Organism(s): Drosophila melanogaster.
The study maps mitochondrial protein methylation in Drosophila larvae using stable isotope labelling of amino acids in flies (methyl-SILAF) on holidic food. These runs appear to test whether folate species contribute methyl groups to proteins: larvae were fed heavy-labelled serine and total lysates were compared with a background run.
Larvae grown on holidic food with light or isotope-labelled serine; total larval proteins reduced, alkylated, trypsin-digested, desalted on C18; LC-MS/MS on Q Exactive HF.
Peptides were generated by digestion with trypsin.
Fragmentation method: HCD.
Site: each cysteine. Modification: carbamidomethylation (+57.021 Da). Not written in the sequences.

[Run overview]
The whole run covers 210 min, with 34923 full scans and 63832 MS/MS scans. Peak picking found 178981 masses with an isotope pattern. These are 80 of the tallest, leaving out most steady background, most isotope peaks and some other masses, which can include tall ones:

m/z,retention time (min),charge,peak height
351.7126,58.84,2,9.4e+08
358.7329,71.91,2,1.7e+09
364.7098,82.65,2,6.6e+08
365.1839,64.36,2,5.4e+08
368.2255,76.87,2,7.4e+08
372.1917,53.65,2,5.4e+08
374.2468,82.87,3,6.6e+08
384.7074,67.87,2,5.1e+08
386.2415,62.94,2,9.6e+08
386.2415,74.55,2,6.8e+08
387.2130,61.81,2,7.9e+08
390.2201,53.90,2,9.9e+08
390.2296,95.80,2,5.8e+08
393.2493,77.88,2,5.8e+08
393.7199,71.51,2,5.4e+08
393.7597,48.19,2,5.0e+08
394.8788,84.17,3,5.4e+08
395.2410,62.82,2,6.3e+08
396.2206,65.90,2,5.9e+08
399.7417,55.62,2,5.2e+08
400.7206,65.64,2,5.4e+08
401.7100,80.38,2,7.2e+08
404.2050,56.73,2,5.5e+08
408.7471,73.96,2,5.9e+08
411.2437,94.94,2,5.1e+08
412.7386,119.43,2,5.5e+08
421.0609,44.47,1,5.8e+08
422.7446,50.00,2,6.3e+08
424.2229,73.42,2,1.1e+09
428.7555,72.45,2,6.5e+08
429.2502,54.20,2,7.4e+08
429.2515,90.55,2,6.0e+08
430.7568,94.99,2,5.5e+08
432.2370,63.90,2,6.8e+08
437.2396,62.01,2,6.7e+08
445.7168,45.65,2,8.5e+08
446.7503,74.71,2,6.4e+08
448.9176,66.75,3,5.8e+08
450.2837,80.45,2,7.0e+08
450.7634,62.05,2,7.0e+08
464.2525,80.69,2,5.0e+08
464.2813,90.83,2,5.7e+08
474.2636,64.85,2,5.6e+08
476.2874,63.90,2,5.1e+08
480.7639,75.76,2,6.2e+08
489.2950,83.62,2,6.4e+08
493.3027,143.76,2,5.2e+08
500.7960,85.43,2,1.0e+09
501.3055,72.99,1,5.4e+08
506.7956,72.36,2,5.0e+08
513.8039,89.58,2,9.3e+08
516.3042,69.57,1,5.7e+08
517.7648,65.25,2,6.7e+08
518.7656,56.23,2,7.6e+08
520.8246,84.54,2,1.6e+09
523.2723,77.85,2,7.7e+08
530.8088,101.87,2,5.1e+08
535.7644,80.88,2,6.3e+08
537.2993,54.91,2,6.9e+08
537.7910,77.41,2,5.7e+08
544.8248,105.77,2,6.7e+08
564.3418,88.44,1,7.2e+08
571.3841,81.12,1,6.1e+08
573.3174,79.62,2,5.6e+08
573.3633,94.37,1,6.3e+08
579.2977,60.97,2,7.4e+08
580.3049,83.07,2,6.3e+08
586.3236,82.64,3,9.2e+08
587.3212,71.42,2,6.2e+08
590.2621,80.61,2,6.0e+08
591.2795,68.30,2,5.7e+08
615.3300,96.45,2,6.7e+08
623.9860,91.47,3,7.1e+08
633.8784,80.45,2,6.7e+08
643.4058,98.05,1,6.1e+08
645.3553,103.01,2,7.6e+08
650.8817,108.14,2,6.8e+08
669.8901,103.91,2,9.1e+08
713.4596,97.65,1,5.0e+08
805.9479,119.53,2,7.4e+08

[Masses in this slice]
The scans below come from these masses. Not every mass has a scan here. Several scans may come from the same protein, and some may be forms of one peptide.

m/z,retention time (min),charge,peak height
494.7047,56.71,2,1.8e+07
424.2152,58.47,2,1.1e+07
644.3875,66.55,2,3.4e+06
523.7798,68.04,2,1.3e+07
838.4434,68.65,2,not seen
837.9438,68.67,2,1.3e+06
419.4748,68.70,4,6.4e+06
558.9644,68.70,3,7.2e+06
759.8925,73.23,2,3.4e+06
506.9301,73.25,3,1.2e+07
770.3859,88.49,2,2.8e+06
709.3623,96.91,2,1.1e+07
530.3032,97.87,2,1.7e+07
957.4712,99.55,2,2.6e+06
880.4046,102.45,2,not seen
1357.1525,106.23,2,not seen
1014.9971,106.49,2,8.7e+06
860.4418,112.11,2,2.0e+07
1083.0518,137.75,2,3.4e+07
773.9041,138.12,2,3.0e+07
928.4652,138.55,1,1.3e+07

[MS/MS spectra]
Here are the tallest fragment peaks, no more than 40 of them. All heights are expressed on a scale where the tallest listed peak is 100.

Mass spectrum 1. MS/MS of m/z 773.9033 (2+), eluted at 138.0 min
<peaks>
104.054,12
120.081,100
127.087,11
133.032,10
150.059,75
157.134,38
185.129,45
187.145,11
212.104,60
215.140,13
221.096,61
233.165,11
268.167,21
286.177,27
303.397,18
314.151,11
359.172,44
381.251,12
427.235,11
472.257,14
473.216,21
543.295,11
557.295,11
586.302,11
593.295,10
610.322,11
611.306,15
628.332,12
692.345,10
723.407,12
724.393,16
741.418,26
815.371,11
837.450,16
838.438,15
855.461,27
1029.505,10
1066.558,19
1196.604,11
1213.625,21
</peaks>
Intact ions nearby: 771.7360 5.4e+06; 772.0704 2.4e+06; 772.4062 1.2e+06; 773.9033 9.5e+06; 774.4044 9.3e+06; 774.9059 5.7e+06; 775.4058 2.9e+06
Annotation:
mz,ion
120.081,Imm-F
150.059,y1
221.096,y2
212.104,internal-NP
185.129,b2
359.172,internal-PNF
157.134,a2
286.177,b3
855.461,b8
741.418,b7
268.167,b3-H2O
473.216,internal-NPNF
1213.625,b11
1066.558,b10
837.450,b8-H2O
724.393,b7-NH3
838.438,b8-NH3
611.306,b6-NH3
472.257,internal-PNFI
215.140,internal-LT
381.251,b4-H2O
723.407,b7-H2O
104.054,Imm-M
628.332,b6
187.145,internal-LT-CO
610.322,b6-H2O
543.295,internal-PNFIA
1196.604,b11-NH3
692.345,y6
Likeliest peptide: ALTLDNINPNFIAM
Probability: 99%
From: alanine transaminase (Alat, Q9VYD9)

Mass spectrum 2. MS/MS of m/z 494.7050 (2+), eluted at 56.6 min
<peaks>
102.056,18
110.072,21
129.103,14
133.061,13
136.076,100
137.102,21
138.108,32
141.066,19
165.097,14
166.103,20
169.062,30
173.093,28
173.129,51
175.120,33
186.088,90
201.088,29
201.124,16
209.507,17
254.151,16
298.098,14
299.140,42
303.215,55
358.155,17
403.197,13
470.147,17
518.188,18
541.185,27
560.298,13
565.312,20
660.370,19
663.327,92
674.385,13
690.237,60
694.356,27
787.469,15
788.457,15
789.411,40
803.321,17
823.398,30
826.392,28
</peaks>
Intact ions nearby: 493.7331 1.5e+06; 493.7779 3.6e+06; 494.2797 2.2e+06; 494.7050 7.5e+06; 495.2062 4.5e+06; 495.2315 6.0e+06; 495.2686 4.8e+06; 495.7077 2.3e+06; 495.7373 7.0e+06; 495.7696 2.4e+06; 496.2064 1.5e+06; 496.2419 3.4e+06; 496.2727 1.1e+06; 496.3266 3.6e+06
Annotation:
mz,ion
186.088,b2
690.237,y6
169.062,b2-NH3
110.072,Imm-H
518.188,y4
803.321,y7
470.147,internal-GDCH
358.155,y3
Likeliest peptide: ANIGDCHAM
Probability: 99%
From: alanine transaminase (Alat, Q9VYD9)

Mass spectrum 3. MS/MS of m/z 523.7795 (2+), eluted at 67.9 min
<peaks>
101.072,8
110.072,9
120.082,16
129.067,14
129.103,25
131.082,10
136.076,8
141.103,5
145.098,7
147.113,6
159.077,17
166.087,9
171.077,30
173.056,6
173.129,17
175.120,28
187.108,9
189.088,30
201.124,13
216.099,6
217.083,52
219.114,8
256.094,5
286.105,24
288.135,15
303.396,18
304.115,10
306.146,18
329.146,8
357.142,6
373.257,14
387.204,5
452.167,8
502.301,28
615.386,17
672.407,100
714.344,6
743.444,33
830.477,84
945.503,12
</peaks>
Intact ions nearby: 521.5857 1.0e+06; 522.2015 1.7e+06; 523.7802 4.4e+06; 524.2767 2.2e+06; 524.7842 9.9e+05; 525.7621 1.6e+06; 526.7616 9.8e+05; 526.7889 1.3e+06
Annotation:
mz,ion
672.407,y6
830.477,y8
217.083,b2
743.444,y7
189.088,a2
502.301,y4
175.120,y1
286.105,b3-H2O
159.077,internal-SA
615.386,y5
129.067,internal-AG
373.257,y3
945.503,y9
131.082,internal-SA-CO
304.115,b3
101.072,internal-AG-CO
216.099,internal-SAG
357.142,b4-H2O
Likeliest peptide: TDSAGLEVVR
Probability: 99%
From: alanine transaminase (Alat, Q9VYD9)

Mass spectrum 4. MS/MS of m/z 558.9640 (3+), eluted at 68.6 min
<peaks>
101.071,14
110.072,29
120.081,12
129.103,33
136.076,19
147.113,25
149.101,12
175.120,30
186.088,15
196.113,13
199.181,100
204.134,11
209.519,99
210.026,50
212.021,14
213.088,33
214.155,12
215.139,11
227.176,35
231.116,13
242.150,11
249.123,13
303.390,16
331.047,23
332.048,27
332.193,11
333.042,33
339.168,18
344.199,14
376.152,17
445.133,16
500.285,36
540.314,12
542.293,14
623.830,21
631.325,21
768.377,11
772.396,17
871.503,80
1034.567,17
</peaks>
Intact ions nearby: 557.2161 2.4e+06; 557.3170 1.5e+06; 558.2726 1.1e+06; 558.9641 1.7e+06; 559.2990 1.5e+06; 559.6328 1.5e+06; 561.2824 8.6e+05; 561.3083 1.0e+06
Annotation:
mz,ion
199.181,a2
871.503,y7
227.176,b2
175.120,y1
623.830,y10²⁺
136.076,Imm-Y
772.396,y13-H2O²⁺
1034.567,y8
376.152,internal-PDY
Likeliest peptide: LLDSPDYPEDVKKR
Probability: 90%
From: alanine transaminase (Alat, Q9VYD9)

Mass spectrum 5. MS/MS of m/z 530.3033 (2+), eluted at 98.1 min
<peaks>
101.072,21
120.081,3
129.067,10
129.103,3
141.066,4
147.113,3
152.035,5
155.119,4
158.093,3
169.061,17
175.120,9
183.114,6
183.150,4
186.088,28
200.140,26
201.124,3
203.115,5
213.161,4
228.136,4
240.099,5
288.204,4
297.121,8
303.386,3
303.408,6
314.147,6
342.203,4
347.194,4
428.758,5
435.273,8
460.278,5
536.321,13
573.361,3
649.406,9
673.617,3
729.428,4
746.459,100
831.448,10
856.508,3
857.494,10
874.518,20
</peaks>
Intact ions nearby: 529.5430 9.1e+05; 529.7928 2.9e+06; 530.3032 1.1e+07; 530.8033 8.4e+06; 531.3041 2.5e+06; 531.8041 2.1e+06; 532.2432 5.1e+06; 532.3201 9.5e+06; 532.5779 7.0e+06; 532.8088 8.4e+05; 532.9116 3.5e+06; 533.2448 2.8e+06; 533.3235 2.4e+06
Annotation:
mz,ion
746.459,y6
186.088,b2
101.072,Imm-Q
874.518,y7
169.061,b2-NH3
536.321,y4
857.494,y7-NH3
175.120,y1
649.406,y5
435.273,y3
297.121,b3-NH3
314.147,b3
428.758,y7-H2O²⁺
288.204,y2
729.428,y6-NH3
158.093,a2
120.081,Imm-F
856.508,y7-H2O
Likeliest peptide: GQQPLTFLR
Probability: 99%
From: alanine transaminase (Alat, Q9VYD9)

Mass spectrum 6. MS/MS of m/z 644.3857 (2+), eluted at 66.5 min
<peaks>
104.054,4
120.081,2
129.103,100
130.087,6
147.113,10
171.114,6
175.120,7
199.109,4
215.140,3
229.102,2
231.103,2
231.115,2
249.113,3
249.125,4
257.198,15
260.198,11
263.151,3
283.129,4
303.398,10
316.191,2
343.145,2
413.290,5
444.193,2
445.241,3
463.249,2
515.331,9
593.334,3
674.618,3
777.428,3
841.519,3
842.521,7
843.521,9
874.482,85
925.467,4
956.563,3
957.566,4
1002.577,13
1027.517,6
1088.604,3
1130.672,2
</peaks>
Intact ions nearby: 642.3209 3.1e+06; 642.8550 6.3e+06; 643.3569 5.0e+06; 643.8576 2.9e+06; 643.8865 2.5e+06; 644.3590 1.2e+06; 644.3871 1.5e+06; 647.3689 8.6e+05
Annotation:
mz,ion
129.103,a2
874.482,y7
257.198,a3
1002.577,y8
515.331,y4
175.120,y1
413.290,b4
777.428,y6
1130.672,y9
120.081,Imm-F
Likeliest peptide: GVKKPFDQVIR with an M+1 precursor
Probability: 99%
From: alanine transaminase (Alat, Q9VYD9)

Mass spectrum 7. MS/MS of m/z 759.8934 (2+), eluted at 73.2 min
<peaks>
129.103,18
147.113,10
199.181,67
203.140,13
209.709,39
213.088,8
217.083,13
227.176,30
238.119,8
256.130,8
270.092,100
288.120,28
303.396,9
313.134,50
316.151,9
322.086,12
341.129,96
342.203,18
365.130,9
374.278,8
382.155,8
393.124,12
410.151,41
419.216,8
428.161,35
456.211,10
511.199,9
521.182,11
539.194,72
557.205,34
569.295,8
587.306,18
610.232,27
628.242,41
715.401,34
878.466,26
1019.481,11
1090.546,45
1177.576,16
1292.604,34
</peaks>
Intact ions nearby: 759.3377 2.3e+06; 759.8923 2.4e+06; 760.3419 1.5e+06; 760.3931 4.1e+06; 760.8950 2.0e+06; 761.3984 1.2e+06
Against scan 4, the neutral mass is about 156.10 Da lighter. Shared peaks include scan 4's b2. Moved by the same mass: that scan's y7 to 715.401 (y6 here), y8 to 878.466 (y7 here).
Annotation:
mz,ion
199.181,a2
1090.546,y9
715.401,y6
1292.604,y11
227.176,b2
878.466,y7
129.103,y1-H2O
342.203,b3
1177.576,y10
147.113,y1
316.151,internal-LDS
374.278,y3
569.295,internal-PEDVK
Likeliest peptide: LLDSPDYPEDVKK
Probability: 99%
From: alanine transaminase (Alat, Q9VYD9)

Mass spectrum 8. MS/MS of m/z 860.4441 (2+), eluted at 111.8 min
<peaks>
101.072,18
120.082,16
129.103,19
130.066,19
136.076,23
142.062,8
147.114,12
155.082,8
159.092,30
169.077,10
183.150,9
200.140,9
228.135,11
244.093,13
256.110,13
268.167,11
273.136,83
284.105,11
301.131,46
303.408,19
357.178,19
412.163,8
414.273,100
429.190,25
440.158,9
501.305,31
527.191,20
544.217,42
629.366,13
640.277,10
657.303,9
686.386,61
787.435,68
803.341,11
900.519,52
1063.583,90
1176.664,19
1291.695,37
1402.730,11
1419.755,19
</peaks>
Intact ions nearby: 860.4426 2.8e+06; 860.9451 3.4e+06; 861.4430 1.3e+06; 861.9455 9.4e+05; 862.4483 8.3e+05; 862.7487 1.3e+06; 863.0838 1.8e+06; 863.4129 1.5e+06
Annotation:
mz,ion
414.273,y4
1063.583,y11
273.136,a2
787.435,y9
686.386,y8
900.519,y10
301.131,b2
544.217,b4
1291.695,y13
501.305,y5
159.092,Imm-W
429.190,b3
136.076,Imm-Y
527.191,b4-NH3
1176.664,y12
129.103,y1-H2O
1419.755,y14
357.178,internal-QDI
101.072,Imm-Q
629.366,y7
244.093,internal-QD
147.114,y1
284.105,b2-NH3
1402.730,y14-NH3
268.167,internal-PGI
803.341,b6-NH3
640.277,b5-NH3
657.303,b5
412.163,b3-NH3
155.082,internal-PG
Likeliest peptide: NWQDIYLTGGASPGIK
Probability: 99%
From: alanine transaminase (Alat, Q9VYD9)

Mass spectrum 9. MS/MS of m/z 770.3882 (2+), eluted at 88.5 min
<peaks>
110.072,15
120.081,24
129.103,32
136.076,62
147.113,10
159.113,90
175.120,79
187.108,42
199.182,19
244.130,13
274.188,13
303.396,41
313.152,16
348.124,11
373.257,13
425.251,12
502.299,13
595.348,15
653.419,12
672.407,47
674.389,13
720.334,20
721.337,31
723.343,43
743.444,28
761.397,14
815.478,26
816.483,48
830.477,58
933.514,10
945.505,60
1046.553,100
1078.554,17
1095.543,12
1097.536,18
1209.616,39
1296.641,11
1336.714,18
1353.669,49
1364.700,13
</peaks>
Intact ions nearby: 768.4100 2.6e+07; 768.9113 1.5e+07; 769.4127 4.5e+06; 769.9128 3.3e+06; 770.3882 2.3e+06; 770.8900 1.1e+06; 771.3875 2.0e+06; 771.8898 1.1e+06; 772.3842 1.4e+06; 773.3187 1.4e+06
Against scan 3, this peptide measures about 493.22 Da heavier. The peaks in common include scan 3's y1, y3, y4, y6, y7, y8 and y9.
Annotation:
mz,ion
1046.553,y10
159.113,a2
175.120,y1
136.076,Imm-Y
945.505,y9
830.477,y8
1353.669,y13
672.407,y6
187.108,b2
1209.616,y11
743.444,y7
313.152,b4-H2O
502.299,y4
274.188,y2
373.257,y3
244.130,b3
1296.641,y12
Likeliest peptide: SVGSYTDSAGLEVVR
Probability: 99%
From: alanine transaminase (Alat, Q9VYD9)

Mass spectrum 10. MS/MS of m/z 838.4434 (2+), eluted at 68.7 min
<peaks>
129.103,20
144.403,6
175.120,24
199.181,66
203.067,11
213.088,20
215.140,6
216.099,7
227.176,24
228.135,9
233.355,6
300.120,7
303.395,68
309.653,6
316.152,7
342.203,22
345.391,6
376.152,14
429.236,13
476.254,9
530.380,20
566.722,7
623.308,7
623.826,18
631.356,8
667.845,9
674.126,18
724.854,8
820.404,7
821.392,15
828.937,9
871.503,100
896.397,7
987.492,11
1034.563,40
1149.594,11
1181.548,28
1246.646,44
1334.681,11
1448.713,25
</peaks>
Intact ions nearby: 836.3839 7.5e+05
Annotation:
mz,ion
871.503,y7
199.181,a2
1246.646,y10
1034.563,y8
1448.713,y12
227.176,b2
175.120,y1
342.203,b3
530.380,y4
213.088,internal-PD
623.826,y10²⁺
376.152,internal-PDY
429.236,b4
1149.594,y9
203.067,internal-DS
828.937,p-H2O²⁺
724.854,y12²⁺
300.120,internal-DSP
316.152,internal-LDS
623.308,b6-H2O
Likeliest peptide: LLDSPDYPEDVKKR with an M+1 precursor
Probability: 99%
From: alanine transaminase (Alat, Q9VYD9)

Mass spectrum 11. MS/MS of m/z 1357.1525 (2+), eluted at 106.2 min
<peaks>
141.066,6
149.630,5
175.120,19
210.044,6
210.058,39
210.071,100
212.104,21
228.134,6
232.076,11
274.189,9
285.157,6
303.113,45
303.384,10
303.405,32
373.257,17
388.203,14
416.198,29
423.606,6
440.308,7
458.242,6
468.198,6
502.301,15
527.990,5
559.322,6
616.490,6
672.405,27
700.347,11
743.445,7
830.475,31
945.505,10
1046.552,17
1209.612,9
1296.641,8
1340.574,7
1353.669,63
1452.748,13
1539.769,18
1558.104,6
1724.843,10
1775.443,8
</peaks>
Annotation:
mz,ion
1353.669,y13
303.113,b3
830.475,y8
416.198,b4
672.405,y6
175.120,y1
1539.769,y15
1046.552,y10
373.257,y3
502.301,y4
388.203,a4
1452.748,y14
700.347,b7
232.076,b2
1724.843,y17
945.505,y9
274.189,y2
1209.612,y11
1296.641,y12
743.445,y7
285.157,internal-LNG
458.242,internal-CAIL
228.134,internal-LN
Likeliest peptide: ACAILNGCQGQSVGSYTDSAGLEVVR with an M+1 precursor
Probability: 98%
From: alanine transaminase (Alat, Q9VYD9)

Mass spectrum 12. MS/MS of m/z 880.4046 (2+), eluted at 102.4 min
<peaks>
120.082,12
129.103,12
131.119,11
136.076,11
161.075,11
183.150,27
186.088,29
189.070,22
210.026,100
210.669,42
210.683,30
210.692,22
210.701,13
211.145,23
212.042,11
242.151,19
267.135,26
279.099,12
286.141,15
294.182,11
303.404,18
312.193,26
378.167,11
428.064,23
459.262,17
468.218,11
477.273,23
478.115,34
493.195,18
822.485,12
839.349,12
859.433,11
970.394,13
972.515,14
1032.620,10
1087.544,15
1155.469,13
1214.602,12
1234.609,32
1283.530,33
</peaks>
Annotation:
mz,ion
1283.530,b12
186.088,b2
312.193,internal-PLT
267.135,y2
477.273,y4
459.262,y4-H2O
286.141,internal-IGD
970.394,b9
1155.469,b11
120.082,Imm-F
839.349,b8
294.182,internal-PLT-H2O
Likeliest peptide: ANIGDCHAMGQQPLTF
Probability: 90%
From: alanine transaminase (Alat, Q9VYD9)

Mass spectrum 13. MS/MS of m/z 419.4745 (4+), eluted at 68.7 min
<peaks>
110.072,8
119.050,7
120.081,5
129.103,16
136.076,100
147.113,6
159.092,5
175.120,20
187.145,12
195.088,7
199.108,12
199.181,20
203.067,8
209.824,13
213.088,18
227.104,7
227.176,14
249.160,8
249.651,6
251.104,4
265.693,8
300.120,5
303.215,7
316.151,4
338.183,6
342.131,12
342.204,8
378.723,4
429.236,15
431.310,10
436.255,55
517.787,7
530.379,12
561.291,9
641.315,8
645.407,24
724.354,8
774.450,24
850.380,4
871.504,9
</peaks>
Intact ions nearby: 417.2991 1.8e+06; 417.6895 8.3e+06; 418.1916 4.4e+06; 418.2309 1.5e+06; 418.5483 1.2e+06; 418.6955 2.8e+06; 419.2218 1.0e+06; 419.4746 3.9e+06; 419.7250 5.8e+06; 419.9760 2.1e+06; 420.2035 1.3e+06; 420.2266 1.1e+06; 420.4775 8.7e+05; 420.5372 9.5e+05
The same neutral mass as scan 4, in a different charge state and at about the same time. Shared peaks include scan 4's b2, y1 and y7.
Annotation:
mz,ion
136.076,Imm-Y
436.255,y7²⁺
774.450,y6
645.407,y5
175.120,y1
199.181,a2
213.088,internal-PD
429.236,b4
227.176,b2
342.131,internal-PED
530.379,y4
199.108,internal-PE-CO
431.310,y3
871.504,y7
641.315,b6
203.067,internal-DS
342.204,b3
265.693,y4²⁺
517.787,y8²⁺
227.104,internal-PE
303.215,y2
300.120,internal-DSP
316.151,internal-LDS
378.723,y6-H2O²⁺
Likeliest peptide: LLDSPDYPEDVKKR
Probability: 99%
From: alanine transaminase (Alat, Q9VYD9)

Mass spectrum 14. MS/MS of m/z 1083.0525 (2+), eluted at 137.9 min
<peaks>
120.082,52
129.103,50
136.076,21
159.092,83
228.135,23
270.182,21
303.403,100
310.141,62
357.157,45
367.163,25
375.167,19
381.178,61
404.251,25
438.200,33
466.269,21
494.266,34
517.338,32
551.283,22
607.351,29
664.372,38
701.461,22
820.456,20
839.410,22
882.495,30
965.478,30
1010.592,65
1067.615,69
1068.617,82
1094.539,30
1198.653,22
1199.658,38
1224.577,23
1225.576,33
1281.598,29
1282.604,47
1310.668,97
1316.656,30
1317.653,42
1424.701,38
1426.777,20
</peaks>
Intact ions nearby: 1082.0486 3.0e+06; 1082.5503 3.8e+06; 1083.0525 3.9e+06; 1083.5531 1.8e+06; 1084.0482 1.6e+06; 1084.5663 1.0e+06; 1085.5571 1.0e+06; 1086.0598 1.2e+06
Annotation:
mz,ion
1310.668,y11
120.082,Imm-F
1424.701,y12
839.410,y7
136.076,Imm-Y
Likeliest peptide: ALTLDNINPNFIAMEYAVR
Probability: 60%
Other contenders: none of these (confidence 40%)
From: alanine transaminase (Alat, Q9VYD9), if the peptide is right

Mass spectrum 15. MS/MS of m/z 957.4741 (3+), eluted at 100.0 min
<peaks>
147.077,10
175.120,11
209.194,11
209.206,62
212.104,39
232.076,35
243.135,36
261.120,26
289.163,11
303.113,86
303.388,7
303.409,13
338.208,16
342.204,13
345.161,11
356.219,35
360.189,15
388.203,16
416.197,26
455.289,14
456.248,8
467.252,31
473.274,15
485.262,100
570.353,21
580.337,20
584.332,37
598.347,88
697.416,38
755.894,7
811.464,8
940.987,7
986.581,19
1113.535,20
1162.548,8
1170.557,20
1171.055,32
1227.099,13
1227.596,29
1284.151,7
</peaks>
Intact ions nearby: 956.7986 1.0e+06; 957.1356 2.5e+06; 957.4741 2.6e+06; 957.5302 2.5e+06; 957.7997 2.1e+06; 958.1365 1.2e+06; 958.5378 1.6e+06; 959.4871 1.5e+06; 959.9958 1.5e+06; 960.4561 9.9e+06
Annotation:
mz,ion
303.113,b3
232.076,b2
1171.055,y22²⁺ iso1
1227.596,y23²⁺ iso1
416.197,b4
1113.535,y21²⁺
1170.557,y22²⁺
986.581,y9
388.203,a4
1227.099,y23²⁺
342.204,internal-LEV
345.161,internal-CAI
175.120,y1
940.987,y18²⁺
Likeliest peptide: ACAILNGCQGQSVGSYTDSAGLEVVRR with an M+2 precursor
Probability: 80%
Other contenders: ACAILN[Deamidated]GCQGQSVGSYTDSAGLEVVRR with an M+1 precursor (confidence 10%)
Deamidation and a 13C precursor both add about 1 Da.
From: alanine transaminase (Alat, Q9VYD9)

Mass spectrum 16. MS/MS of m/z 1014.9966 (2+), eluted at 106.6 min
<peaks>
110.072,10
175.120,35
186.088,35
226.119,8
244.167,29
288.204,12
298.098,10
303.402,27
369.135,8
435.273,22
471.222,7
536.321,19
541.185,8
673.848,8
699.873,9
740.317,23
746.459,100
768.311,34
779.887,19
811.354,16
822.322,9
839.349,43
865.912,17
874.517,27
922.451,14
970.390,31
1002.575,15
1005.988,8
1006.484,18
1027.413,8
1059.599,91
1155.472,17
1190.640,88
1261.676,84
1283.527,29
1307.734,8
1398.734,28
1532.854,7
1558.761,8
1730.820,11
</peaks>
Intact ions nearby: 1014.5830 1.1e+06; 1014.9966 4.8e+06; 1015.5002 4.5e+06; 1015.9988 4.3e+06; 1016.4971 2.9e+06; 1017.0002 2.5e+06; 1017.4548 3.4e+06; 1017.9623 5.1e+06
Compared with scan 12, this peptide measures about 269.18 Da heavier. The peaks in common include that scan's b2, b8, b9, b11 and b12. Shifted by that mass: scan 12's y2 to 536.321 (y4 here), y4 to 746.459 (y6 here).
Annotation:
mz,ion
746.459,y6
1059.599,y9
1190.640,y10
1261.676,y11
839.349,b8
175.120,y1
186.088,b2
768.311,b7
970.390,b9
1283.527,b12
1398.734,y12
874.517,y7
740.317,a7
435.273,y3
779.887,y13²⁺
536.321,y4
1006.484,p-NH3²⁺
865.912,y15²⁺
1155.472,b11
811.354,a8
1002.575,y8
922.451,y16²⁺
288.204,y2
1730.820,y15
110.072,Imm-H
298.098,internal-CH
822.322,b8-NH3
699.873,y12²⁺
1005.988,p-H2O²⁺
1027.413,b10
1558.761,y13
369.135,internal-CHA
226.119,internal-QP
471.222,b5
Likeliest peptide: ANIGDCHAMGQQPLTFLR
Probability: 99%
From: alanine transaminase (Alat, Q9VYD9)

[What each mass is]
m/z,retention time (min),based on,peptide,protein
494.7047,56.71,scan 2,ANIGDCHAM,Alat
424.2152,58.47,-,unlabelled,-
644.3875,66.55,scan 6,GVKKPFDQVIR with an M+1 precursor,Alat
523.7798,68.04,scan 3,TDSAGLEVVR,Alat
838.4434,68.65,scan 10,LLDSPDYPEDVKKR with an M+1 precursor,Alat
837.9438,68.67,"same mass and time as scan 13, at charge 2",LLDSPDYPEDVKKR,Alat
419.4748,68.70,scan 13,LLDSPDYPEDVKKR,Alat
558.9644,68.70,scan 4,LLDSPDYPEDVKKR,Alat
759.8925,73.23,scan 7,LLDSPDYPEDVKK,Alat
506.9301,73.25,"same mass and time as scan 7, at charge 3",LLDSPDYPEDVKK,Alat
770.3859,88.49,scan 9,SVGSYTDSAGLEVVR,Alat
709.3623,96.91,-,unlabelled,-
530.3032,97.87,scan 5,GQQPLTFLR,Alat
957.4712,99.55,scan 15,ACAILNGCQGQSVGSYTDSAGLEVVRR with an M+2 precursor (uncertain),Alat
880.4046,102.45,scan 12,ANIGDCHAMGQQPLTF,Alat
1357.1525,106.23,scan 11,ACAILNGCQGQSVGSYTDSAGLEVVR with an M+1 precursor,Alat
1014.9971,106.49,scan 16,ANIGDCHAMGQQPLTFLR,Alat
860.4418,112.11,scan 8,NWQDIYLTGGASPGIK,Alat
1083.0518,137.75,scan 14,ALTLDNINPNFIAMEYAVR (uncertain),"Alat, if the peptide is right"
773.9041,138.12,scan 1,ALTLDNINPNFIAM,Alat
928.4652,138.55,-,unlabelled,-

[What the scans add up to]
- Scans 1, 2, 3, 4, 5, 6, 7, 8, 9, 10, 11, 12, 13, 15 and 16: 13 peptides of alanine transaminase (Alat, Q9VYD9). These scans cover residues 100-113, 135-163, 174-214 and 230-245 of its 575 residues. Scan 14 may belong here too.